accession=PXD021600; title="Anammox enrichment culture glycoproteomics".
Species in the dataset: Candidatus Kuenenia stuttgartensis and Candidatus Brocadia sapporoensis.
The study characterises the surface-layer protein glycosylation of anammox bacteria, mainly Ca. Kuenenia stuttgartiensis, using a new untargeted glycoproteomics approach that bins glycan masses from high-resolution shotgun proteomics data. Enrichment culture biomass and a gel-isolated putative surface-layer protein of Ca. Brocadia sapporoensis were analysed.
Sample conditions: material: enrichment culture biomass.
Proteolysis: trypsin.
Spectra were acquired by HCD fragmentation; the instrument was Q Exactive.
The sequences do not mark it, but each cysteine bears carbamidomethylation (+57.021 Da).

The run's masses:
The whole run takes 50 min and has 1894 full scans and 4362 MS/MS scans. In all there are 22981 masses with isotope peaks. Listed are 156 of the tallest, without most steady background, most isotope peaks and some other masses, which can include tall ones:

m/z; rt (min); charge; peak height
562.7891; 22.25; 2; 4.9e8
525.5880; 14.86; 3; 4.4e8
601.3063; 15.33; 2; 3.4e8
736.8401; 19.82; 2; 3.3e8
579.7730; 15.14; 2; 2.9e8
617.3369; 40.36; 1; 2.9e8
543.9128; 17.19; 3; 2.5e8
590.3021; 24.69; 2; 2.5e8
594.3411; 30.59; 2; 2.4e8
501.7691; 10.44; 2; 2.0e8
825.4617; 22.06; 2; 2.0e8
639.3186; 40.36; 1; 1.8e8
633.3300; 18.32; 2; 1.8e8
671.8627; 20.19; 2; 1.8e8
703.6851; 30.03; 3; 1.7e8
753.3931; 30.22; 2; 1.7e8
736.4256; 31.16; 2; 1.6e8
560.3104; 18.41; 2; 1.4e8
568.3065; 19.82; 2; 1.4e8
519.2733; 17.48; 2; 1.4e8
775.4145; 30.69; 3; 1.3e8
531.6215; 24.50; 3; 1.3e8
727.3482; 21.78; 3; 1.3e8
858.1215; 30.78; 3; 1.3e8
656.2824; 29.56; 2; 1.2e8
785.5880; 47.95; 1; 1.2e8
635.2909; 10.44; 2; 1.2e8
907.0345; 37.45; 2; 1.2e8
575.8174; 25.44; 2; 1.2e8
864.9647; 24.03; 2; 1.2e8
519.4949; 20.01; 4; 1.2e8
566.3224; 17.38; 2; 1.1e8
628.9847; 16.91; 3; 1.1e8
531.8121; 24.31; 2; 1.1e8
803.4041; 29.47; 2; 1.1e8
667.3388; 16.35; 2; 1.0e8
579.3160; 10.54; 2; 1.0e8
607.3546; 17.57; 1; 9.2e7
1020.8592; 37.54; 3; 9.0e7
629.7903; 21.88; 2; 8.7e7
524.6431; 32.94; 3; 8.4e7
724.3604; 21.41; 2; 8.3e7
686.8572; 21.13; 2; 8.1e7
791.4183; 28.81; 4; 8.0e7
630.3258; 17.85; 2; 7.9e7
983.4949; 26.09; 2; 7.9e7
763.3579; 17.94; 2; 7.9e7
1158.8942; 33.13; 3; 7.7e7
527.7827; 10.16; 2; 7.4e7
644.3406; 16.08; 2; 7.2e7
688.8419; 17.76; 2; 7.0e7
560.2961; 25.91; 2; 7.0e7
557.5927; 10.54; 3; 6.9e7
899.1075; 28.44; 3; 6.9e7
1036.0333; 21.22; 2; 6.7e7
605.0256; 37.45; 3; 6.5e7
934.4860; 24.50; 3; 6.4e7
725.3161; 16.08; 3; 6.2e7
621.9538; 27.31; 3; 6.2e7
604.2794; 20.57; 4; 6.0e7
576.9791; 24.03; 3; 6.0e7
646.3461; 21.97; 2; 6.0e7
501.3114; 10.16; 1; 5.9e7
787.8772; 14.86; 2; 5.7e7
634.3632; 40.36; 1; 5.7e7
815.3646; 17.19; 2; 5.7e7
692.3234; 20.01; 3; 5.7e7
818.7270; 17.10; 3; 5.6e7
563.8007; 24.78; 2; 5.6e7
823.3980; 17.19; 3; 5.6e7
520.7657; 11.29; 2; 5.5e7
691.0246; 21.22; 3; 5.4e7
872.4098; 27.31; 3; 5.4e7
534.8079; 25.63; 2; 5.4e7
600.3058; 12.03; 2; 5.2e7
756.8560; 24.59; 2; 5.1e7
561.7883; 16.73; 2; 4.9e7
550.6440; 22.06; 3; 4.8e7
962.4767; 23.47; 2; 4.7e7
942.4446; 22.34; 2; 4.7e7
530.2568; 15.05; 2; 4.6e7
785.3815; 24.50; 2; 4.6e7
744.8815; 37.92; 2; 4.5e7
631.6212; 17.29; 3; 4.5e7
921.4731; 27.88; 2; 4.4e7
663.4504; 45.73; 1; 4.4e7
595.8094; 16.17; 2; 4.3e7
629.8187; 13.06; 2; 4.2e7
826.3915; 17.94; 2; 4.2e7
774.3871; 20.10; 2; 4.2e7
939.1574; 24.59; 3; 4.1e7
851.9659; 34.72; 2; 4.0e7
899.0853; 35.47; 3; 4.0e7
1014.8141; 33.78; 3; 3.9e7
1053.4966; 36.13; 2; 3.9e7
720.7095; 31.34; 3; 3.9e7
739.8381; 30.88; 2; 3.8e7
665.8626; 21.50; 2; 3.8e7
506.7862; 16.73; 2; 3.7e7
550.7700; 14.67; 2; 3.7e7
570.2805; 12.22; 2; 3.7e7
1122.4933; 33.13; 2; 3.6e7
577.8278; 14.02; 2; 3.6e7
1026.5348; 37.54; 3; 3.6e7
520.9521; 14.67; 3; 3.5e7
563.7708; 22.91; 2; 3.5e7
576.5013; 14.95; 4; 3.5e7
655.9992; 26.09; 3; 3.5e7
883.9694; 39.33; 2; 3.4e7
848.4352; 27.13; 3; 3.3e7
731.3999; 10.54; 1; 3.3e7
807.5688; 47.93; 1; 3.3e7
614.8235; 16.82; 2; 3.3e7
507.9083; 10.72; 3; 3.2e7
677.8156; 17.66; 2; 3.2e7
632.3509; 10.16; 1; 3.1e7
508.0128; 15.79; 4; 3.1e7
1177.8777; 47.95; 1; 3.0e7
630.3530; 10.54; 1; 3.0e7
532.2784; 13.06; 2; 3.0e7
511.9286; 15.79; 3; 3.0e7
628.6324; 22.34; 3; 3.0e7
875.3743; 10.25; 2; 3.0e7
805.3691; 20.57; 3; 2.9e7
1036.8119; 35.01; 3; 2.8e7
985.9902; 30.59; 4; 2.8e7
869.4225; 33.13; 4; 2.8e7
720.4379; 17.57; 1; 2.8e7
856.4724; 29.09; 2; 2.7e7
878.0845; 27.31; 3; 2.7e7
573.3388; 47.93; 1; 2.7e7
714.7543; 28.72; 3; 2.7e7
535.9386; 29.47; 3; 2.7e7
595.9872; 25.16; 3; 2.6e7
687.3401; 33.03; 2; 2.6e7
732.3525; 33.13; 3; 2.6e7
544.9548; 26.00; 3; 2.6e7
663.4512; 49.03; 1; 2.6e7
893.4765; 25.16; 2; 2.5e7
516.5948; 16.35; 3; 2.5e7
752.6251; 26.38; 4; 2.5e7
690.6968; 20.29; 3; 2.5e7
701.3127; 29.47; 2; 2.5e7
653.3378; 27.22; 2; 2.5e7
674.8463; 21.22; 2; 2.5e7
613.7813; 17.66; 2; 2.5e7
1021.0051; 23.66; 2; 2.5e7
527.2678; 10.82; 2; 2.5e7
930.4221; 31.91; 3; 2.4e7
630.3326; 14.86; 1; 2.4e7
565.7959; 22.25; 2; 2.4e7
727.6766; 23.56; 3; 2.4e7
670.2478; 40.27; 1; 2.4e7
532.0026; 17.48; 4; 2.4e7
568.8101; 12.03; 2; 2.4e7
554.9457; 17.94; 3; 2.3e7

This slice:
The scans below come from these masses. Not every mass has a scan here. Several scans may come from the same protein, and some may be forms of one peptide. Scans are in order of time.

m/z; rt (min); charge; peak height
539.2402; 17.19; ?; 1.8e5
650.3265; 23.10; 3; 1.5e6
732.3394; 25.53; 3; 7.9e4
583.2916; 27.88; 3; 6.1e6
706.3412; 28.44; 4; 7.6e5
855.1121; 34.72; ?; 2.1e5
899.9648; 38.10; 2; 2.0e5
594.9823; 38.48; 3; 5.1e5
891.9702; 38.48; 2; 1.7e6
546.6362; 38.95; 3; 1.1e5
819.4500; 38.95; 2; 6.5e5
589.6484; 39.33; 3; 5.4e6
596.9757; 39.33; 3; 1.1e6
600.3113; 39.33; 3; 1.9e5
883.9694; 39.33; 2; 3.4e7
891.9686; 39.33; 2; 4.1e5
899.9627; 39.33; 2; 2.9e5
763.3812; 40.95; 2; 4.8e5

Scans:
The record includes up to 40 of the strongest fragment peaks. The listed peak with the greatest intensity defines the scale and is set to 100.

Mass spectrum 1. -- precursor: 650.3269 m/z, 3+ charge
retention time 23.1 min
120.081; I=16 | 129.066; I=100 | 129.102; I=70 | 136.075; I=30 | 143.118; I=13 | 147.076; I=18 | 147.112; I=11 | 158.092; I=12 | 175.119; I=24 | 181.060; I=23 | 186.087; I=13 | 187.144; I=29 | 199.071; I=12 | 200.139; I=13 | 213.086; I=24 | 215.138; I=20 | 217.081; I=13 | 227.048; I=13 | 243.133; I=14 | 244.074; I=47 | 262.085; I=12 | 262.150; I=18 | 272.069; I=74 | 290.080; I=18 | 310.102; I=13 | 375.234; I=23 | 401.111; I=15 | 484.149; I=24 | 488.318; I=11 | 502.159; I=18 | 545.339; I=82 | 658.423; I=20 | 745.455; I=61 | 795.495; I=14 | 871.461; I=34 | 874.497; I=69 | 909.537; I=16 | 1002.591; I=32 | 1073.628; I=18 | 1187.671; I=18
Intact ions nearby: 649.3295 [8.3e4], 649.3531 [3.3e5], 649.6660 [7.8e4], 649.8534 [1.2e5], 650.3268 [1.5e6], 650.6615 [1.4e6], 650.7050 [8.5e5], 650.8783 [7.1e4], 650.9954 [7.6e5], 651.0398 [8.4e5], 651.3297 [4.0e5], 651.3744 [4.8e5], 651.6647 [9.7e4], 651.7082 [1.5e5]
Plausible peptides:
* ECETLENAKESLGLISR: firm
Labelled peaks:
y5: 545.339
b2-18: 272.069
y8: 874.497
y7: 745.455
y9: 1002.591
int TL-28: 187.144
y1: 175.119
y3: 375.234
int TL: 215.138
y6: 658.423
b4-18: 502.159
y11: 1187.671
y10: 1073.628
y2: 262.150
b2: 290.080
b3-18: 401.111
int LE: 243.133
int ES: 217.081
int NA: 186.087
int AK: 200.139
a2: 262.085
int ES-18: 199.071
y1-17: 158.092
y4: 488.318

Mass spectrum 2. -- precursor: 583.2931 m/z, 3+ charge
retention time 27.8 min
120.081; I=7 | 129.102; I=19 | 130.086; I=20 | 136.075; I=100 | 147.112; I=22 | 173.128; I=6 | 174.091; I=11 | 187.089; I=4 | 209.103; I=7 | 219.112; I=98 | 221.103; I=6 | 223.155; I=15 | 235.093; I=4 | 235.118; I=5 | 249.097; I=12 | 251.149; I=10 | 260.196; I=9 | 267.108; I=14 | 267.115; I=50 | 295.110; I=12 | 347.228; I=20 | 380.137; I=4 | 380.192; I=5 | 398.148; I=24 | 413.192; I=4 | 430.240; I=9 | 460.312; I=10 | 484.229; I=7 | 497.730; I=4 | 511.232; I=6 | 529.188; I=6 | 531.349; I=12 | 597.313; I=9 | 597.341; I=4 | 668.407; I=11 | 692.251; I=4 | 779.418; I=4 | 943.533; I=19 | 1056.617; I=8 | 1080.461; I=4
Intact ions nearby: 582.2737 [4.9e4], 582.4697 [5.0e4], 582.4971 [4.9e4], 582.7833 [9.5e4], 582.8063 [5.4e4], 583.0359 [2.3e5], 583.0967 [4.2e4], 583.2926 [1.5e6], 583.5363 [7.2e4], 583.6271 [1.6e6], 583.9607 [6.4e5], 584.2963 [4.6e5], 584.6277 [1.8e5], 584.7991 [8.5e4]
Plausible peptides:
* YMMEHIFQHAISLK: firm
Labelled peaks:
imm(Y): 136.075
a2: 267.115
int MEH: 398.148
y1: 147.112
y3: 347.228
y1-17: 130.086
y8: 943.533
y1-18: 129.102
int HI-28: 223.155
int EH: 267.108
int EH-18: 249.097
b2: 295.110
y5: 531.349
y6: 668.407
y4: 460.312
int HI: 251.149
y2: 260.196
y9: 1056.617
int HA: 209.103
int FQHA: 484.229
imm(F): 120.081
int MEHI: 511.232
int MMEH: 529.188
int EHI: 380.192
y10^2: 597.341
b8: 1080.461
int MEH-18: 380.137
int FQH: 413.192
b5: 692.251

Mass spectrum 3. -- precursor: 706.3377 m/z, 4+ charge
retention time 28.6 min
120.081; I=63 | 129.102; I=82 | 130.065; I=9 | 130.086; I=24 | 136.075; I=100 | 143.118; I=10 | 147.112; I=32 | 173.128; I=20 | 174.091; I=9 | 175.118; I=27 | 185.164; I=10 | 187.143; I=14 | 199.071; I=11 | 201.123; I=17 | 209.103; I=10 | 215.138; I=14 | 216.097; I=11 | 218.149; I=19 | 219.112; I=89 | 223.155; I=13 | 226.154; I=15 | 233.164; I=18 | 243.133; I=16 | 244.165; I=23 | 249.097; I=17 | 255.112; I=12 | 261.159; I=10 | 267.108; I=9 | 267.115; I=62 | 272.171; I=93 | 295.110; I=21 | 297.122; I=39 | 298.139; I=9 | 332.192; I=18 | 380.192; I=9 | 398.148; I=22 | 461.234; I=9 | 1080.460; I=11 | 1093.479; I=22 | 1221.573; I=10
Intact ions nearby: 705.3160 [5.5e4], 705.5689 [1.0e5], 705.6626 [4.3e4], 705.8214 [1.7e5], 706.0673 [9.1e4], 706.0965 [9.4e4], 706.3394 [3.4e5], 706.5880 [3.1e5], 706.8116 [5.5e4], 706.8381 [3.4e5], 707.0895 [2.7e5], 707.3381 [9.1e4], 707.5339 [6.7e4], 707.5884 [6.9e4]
Against scan 2, this peptide measures about 1074.46 Da heavier. Recurring here: that scan's b2, b8 and y1.
Plausible peptides:
* YMMEHIFQHAISLKECETLENAK: good
Labelled peaks:
imm(Y): 136.075
y1-18: 129.102
imm(F): 120.081
a2: 267.115
y1: 147.112
y1-17: 130.086
int MEH: 398.148
y9: 1093.479
b2: 295.110
y2: 218.149
y3: 332.192
y2-17: 201.123
b8: 1080.460
y10: 1221.573
int EHI: 380.192
y4: 461.234

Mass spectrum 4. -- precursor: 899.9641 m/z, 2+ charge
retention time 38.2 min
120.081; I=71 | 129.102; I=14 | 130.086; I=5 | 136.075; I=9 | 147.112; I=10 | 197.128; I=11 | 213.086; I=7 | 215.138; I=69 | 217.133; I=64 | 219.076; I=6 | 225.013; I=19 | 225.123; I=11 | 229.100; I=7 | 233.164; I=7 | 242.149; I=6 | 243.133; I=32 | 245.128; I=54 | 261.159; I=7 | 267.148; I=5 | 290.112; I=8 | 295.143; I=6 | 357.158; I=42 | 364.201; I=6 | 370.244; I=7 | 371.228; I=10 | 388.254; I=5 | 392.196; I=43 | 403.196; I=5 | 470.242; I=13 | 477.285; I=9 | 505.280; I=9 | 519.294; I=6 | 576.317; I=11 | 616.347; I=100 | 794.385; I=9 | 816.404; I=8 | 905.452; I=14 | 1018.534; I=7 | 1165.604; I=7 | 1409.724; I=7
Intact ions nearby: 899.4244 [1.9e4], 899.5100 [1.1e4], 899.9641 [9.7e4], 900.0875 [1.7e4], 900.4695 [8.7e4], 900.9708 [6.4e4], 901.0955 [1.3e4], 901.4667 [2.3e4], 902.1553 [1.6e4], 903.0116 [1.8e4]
Plausible peptides:
* ELFPFFIAW[Dioxidation]PMQLK: good
Labelled peaks:
y5: 616.347
imm(F): 120.081
a2: 215.138
int FP-28: 217.133
int FP: 245.128
int FPF: 392.196
int PMQ: 357.158
b2: 243.133
y7: 905.452
y1-18: 129.102
int PMQL: 470.242
b2-18: 225.123
int PFFIA: 576.317
y1: 147.112
y3-17: 371.228
int PFFIAW[Dioxidation]: 794.385
int LFPF: 505.280
int AW[Dioxidation]: 290.112
y8: 1018.534
int PM: 229.100
y9: 1165.604
y11: 1409.724
int LF-28: 233.164
int LF: 261.159
y3-18: 370.244
int QL: 242.149
y4: 519.294
int FF: 295.143
y1-17: 130.086
y3: 388.254
int IAW[Dioxidation]: 403.196
int FF-28: 267.148

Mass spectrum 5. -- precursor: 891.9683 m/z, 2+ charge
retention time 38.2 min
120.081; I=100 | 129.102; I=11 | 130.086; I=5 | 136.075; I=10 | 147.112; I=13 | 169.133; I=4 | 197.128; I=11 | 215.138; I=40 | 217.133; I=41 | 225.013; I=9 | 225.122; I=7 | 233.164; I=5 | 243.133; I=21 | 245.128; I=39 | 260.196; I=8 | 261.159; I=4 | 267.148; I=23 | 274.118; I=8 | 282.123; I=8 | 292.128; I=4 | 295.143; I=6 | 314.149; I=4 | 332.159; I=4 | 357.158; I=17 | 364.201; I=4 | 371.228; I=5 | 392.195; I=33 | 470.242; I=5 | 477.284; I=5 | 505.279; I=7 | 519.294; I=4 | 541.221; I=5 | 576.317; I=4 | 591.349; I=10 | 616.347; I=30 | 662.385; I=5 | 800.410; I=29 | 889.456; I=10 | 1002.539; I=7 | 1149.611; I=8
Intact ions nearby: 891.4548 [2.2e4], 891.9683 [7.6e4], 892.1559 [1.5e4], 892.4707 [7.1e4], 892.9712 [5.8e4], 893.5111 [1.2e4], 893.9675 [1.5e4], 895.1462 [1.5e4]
Relative to scan 4, this peptide measures about 15.99 Da lighter. The peaks in common include that scan's b2, y1, y4 and y5. Moved by the same mass: that scan's y7 to 889.456, y8 to 1002.539, y9 to 1149.611.
Plausible peptides:
* ELFPFFIAW[Oxidation]PMQLK: good
Labelled peaks:
imm(F): 120.081
int FP-28: 217.133
a2: 215.138
int FP: 245.128
int FPF: 392.195
y5: 616.347
int FF-28: 267.148
b2: 243.133
int PMQ: 357.158
y1: 147.112
y1-18: 129.102
y7: 889.456
y2: 260.196
int AW[Oxidation]: 274.118
y9: 1149.611
int LFPF: 505.279
b2-18: 225.122
y8: 1002.539
int FF: 295.143
int LF-28: 233.164
y1-17: 130.086
y3-17: 371.228
int PMQL: 470.242
int PFFIA: 576.317
int LF: 261.159
y4: 519.294

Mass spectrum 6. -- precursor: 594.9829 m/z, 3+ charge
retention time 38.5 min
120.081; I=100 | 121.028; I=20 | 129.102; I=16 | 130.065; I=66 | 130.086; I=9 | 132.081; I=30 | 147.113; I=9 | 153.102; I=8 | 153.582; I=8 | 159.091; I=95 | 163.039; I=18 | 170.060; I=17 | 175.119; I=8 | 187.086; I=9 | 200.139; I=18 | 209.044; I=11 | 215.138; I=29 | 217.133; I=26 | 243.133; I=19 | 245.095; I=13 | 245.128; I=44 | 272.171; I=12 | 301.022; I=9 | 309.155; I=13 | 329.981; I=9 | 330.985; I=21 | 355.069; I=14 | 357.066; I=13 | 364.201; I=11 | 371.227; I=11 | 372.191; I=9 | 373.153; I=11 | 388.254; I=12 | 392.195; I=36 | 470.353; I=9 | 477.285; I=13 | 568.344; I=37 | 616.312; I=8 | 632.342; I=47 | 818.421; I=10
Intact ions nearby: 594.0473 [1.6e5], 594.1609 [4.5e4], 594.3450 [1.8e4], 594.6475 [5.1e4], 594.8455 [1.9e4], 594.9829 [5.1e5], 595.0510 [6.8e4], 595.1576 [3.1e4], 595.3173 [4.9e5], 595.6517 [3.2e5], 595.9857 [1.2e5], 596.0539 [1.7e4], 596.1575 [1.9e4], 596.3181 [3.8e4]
Against scan 4, the neutral mass is about 15.99 Da lighter. Recurring here: that scan's b2, y1 and y3.
Plausible peptides:
* ELFPFFIAWPM[Oxidation]QLK: good
Labelled peaks:
imm(F): 120.081
imm(W): 159.091
y5: 632.342
int FP: 245.128
y5-64: 568.344
int FPF: 392.195
a2: 215.138
int FP-28: 217.133
b2: 243.133
y1-18: 129.102
int PM[Oxidation]: 245.095
y3: 388.254
int PM[Oxidation]Q: 373.153
y3-17: 371.227
y6: 818.421
y1-17: 130.086
b3-18: 372.191
y1: 147.113
b5-18: 616.312

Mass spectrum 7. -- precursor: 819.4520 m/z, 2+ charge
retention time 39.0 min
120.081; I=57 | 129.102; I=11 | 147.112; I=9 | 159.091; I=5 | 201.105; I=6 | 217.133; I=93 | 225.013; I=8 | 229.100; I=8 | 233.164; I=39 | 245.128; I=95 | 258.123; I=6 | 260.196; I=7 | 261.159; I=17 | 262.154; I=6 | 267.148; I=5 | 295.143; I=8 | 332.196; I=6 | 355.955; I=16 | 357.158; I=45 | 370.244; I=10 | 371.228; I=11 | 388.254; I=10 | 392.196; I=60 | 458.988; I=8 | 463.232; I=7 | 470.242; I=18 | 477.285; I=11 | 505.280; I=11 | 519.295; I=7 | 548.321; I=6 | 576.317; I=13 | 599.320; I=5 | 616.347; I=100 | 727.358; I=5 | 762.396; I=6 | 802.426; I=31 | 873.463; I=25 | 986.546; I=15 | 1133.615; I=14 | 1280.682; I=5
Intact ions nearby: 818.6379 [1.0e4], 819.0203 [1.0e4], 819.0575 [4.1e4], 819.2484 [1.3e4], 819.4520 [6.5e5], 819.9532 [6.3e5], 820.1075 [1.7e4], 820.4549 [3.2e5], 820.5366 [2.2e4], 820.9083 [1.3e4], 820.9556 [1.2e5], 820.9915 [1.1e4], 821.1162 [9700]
Against scan 5, this peptide measures about 145.03 Da lighter. Shared peaks include scan 5's y1, y2, y4 and y5.
Plausible peptides:
* LFPFFIAWPMQLK: firm
Labelled peaks:
y5: 616.347
int FP: 245.128
int FP-28: 217.133
int FPF: 392.196
imm(F): 120.081
int PMQ: 357.158
a2: 233.164
y6: 802.426
y7: 873.463
int PMQL: 470.242
b2: 261.159
y8: 986.546
y9: 1133.615
int PFFIA: 576.317
b4: 505.280
a4: 477.285
y1-18: 129.102
y3-17: 371.228
y3-18: 370.244
y3: 388.254
y1: 147.112
int FF: 295.143
int PM: 229.100
y2: 260.196
y4: 519.295
int PM-28: 201.105
int AW: 258.123
int PFFIAW: 762.396
int FIA: 332.196
imm(W): 159.091
y10: 1280.682
int FF-28: 267.148
y5-17: 599.320

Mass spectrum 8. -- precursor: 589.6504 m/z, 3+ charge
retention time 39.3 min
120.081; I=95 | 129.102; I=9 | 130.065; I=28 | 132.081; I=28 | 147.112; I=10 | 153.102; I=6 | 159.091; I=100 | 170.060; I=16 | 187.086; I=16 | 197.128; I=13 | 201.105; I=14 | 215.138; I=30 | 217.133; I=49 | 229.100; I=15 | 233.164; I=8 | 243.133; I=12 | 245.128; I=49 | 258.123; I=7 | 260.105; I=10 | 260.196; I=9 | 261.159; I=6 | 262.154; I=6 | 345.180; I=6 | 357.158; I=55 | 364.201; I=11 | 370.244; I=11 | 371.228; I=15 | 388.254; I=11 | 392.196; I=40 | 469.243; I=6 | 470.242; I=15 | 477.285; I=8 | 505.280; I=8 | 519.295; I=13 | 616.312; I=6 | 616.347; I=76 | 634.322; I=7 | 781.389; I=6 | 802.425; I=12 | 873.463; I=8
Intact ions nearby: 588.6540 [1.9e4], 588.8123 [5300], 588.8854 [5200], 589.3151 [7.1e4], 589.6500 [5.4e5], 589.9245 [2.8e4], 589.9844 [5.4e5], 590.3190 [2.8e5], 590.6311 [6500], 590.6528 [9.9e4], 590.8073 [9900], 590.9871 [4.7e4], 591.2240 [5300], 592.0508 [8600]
Relative to scan 5, this peptide measures about 15.99 Da lighter. The peaks in common include scan 5's b2, y1, y2, y4 and y5. Moved by the same mass: scan 5's y7 to 873.463.
Plausible peptides:
* ELFPFFIAWPMQLK: firm
Labelled peaks:
imm(W): 159.091
imm(F): 120.081
y5: 616.347
int PMQ: 357.158
int FP: 245.128
int FP-28: 217.133
int FPF: 392.196
a2: 215.138
int PM: 229.100
y3-17: 371.228
int PMQL: 470.242
int PM-28: 201.105
y4: 519.295
b2: 243.133
y6: 802.425
y3: 388.254
y3-18: 370.244
int MQ: 260.105
y1: 147.112
y1-18: 129.102
y2: 260.196
y7: 873.463
int LFPF: 505.280
int LF-28: 233.164
b5: 634.322
int AW: 258.123
b6: 781.389
b4-18: 469.243
b5-18: 616.312
int LF: 261.159

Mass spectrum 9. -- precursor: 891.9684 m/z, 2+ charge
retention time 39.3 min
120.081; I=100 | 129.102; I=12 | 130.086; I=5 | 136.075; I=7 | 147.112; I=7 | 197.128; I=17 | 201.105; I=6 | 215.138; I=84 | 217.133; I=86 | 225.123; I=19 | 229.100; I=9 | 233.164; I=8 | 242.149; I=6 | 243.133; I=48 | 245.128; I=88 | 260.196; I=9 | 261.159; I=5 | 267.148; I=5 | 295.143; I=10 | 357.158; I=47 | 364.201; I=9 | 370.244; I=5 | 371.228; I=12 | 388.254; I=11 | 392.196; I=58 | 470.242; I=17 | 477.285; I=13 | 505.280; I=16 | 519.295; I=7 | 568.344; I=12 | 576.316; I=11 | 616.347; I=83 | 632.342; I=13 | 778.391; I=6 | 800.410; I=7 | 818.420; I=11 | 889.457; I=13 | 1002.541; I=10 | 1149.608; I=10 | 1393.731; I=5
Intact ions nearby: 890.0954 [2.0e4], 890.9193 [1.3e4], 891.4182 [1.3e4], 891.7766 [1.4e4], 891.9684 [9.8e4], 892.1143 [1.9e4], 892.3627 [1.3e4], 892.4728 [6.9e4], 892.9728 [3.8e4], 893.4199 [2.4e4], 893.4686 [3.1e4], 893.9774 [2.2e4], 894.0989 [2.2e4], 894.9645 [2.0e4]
Same precursor as scan 5. A modification may sit on another residue here, which would move the fragments between the two sites. The peaks in common include scan 5's b2, y1, y2, y7, y8 and y9.
Plausible peptides:
* ELFPFFIAWPM[Oxidation]QLK: tentative
* ELFPFFIAW[Oxidation]PMQLK: tentative
Same sequence; the site is what is uncertain.
Labelled peaks for the leading candidate:
imm(F): 120.081
a2: 215.138
int FPF: 392.196
b2: 243.133
b2-18: 225.123
int LFPF: 505.280
y5: 632.342
y7: 889.457
y5-64: 568.344
y3-17: 371.228
y1-18: 129.102
y6: 818.420
y3: 388.254
int PFFIA: 576.316
y9: 1149.608
y8: 1002.541
y2: 260.196
y1: 147.112
y11: 1393.731
y1-17: 130.086
y3-18: 370.244

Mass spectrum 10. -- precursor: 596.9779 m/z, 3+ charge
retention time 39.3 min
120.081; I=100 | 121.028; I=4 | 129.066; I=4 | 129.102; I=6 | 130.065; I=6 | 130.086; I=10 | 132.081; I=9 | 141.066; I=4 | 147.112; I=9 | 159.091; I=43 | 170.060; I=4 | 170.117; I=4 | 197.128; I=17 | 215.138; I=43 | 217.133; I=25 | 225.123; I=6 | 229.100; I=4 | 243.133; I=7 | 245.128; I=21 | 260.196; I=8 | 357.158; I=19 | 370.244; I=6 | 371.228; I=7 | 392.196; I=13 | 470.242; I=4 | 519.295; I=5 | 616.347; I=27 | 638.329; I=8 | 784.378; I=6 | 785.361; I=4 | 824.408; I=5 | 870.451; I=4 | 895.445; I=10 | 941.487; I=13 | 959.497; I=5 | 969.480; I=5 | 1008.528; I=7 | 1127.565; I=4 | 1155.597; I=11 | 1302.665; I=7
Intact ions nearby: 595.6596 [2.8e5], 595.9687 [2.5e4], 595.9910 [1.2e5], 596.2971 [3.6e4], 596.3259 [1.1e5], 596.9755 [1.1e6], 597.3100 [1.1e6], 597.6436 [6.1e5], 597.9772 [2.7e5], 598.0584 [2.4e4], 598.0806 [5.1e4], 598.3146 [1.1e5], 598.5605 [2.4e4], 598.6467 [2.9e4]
Plausible peptides: no peptide assigned

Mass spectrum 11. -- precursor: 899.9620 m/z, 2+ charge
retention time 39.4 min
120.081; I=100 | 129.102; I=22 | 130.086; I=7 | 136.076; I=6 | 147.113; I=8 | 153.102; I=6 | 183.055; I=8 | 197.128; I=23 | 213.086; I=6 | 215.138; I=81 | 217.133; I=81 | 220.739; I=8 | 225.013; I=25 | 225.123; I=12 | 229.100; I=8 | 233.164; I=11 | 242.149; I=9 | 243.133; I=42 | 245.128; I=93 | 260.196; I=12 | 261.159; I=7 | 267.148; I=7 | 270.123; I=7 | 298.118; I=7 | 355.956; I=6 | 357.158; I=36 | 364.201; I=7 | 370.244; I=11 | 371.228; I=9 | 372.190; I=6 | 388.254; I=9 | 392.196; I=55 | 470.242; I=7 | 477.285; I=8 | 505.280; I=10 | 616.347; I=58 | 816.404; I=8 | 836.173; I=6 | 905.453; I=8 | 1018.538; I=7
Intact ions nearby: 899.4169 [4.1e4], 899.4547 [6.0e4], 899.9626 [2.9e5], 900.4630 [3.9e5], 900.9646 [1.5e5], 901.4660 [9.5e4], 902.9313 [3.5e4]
Same precursor as scan 4. Shared peaks include that scan's b2, y1, y3, y5, y7 and y8.
Plausible peptides:
* ELFPFFIAW[Dioxidation]PMQLK: good
Labelled peaks:
imm(F): 120.081
int FP: 245.128
int FP-28: 217.133
a2: 215.138
y5: 616.347
int FPF: 392.196
b2: 243.133
int PMQ: 357.158
y1-18: 129.102
b2-18: 225.123
y2: 260.196
y3-18: 370.244
int LF-28: 233.164
int LFPF: 505.280
y3: 388.254
int QL: 242.149
y3-17: 371.228
y7: 905.453
y1: 147.113
int PM: 229.100
int PMQL: 470.242
y1-17: 130.086
y8: 1018.538
int LF: 261.159
b3-18: 372.190

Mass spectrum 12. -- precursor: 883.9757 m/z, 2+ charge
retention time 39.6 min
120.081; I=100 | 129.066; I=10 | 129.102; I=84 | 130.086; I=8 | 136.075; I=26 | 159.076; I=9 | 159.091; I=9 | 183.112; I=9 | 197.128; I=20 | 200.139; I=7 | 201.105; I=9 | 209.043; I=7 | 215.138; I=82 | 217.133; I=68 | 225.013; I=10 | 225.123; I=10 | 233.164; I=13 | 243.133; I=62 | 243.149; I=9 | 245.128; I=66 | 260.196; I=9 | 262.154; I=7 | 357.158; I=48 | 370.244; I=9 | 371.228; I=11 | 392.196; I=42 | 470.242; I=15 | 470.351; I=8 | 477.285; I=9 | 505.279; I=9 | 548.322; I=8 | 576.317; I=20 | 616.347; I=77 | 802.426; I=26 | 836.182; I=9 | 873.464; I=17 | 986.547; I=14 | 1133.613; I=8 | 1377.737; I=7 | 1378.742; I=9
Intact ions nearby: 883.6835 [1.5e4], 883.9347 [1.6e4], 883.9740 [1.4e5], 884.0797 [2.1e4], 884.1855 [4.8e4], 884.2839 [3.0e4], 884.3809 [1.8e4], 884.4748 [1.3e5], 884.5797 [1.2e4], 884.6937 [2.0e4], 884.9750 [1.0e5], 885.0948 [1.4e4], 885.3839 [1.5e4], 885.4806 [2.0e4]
Same neutral mass as scan 8, in a different charge state and at about the same time. Shared peaks include scan 8's b2, y2, y5, y6 and y7.
Plausible peptides:
* ELFPFFIAWPMQLK: good
Labelled peaks:
imm(F): 120.081
y1-18: 129.102
a2: 215.138
y5: 616.347
int FP-28: 217.133
int FP: 245.128
b2: 243.133
int PMQ: 357.158
int FPF: 392.196
y6: 802.426
int PFFIA: 576.317
y7: 873.464
int PMQL: 470.242
y8: 986.547
y3-17: 371.228
b2-18: 225.123
y11 13C: 1378.742
imm(W): 159.091
y3-18: 370.244
int LFPF: 505.279
y2: 260.196
y9: 1133.613
y1-17: 130.086
y11: 1377.737

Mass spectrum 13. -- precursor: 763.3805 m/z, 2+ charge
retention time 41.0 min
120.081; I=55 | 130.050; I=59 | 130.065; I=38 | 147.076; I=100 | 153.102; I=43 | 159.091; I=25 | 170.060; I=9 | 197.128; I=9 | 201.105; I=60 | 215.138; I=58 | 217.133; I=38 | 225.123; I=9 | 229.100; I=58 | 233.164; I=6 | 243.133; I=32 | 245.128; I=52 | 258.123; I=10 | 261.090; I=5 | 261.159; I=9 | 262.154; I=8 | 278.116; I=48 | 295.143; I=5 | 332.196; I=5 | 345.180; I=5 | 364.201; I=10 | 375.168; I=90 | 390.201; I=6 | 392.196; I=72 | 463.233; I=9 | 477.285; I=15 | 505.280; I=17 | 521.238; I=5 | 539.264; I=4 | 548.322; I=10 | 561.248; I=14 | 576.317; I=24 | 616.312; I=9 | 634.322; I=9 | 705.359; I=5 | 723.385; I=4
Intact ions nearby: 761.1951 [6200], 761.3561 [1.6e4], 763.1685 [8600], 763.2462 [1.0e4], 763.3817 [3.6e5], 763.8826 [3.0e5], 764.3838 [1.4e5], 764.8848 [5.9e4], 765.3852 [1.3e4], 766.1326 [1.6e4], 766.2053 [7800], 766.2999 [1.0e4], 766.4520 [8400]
Compared with scan 8, this peptide measures about 241.18 Da lighter. Recurring here: scan 8's b2 and b5. Shifted by that mass: that scan's y3 to 147.076 (y1 here), y4 to 278.116 (y2 here), y5 to 375.168 (y3 here), y6 to 561.248 (y4 here).
Plausible peptides:
* ELFPFFIAWPMQ: firm
Labelled peaks:
y1: 147.076
y3: 375.168
int FPF: 392.196
int PM-28: 201.105
y1-17: 130.050
int PM: 229.100
a2: 215.138
imm(F): 120.081
int FP: 245.128
y2: 278.116
int FP-28: 217.133
b2: 243.133
imm(W): 159.091
int PFFIA: 576.317
int LFPF: 505.280
y4: 561.248
int AW: 258.123
b5-18: 616.312
b2-18: 225.123
b5: 634.322
int LF: 261.159
int LF-28: 233.164
b3: 390.201
int FF: 295.143
int FIA: 332.196
y2-17: 261.090
int FPFF: 539.264

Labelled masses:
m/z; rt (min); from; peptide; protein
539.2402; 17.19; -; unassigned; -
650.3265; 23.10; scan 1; ECETLENAKESLGLISR; Uncharacterized protein (Q1Q0F8)
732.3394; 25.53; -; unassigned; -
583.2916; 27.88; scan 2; YMMEHIFQHAISLK; Uncharacterized protein (Q1Q0F8)
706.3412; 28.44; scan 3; YMMEHIFQHAISLKECETLENAK; Uncharacterized protein (Q1Q0F8)
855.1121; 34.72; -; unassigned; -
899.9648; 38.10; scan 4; ELFPFFIAW[Dioxidation]PMQLK; Uncharacterized protein (Q1Q0F8)
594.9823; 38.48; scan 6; ELFPFFIAWPM[Oxidation]QLK; Uncharacterized protein (Q1Q0F8)
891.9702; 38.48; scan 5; ELFPFFIAW[Oxidation]PMQLK; Uncharacterized protein (Q1Q0F8)
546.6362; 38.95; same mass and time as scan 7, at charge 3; LFPFFIAWPMQLK; Uncharacterized protein (Q1Q0F8)
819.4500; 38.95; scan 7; LFPFFIAWPMQLK; Uncharacterized protein (Q1Q0F8)
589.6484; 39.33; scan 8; ELFPFFIAWPMQLK; Uncharacterized protein (Q1Q0F8)
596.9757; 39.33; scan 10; unassigned; -
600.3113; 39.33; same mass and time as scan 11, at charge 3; ELFPFFIAW[Dioxidation]PMQLK; Uncharacterized protein (Q1Q0F8)
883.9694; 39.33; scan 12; ELFPFFIAWPMQLK; Uncharacterized protein (Q1Q0F8)
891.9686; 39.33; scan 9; ELFPFFIAWPM[Oxidation]QLK (site uncertain); Uncharacterized protein (Q1Q0F8)
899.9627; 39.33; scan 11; ELFPFFIAW[Dioxidation]PMQLK; Uncharacterized protein (Q1Q0F8)
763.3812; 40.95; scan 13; ELFPFFIAWPMQ; Uncharacterized protein (Q1Q0F8)

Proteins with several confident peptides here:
- Scans 1, 2, 3, 4, 5, 6, 7, 8, 9, 11, 12 and 13: 6 peptides of Uncharacterized protein (KSMBR1_2702, Q1Q0F8, Kuenenia stuttgartiensis). These scans cover residues 100-144 of its 189 residues.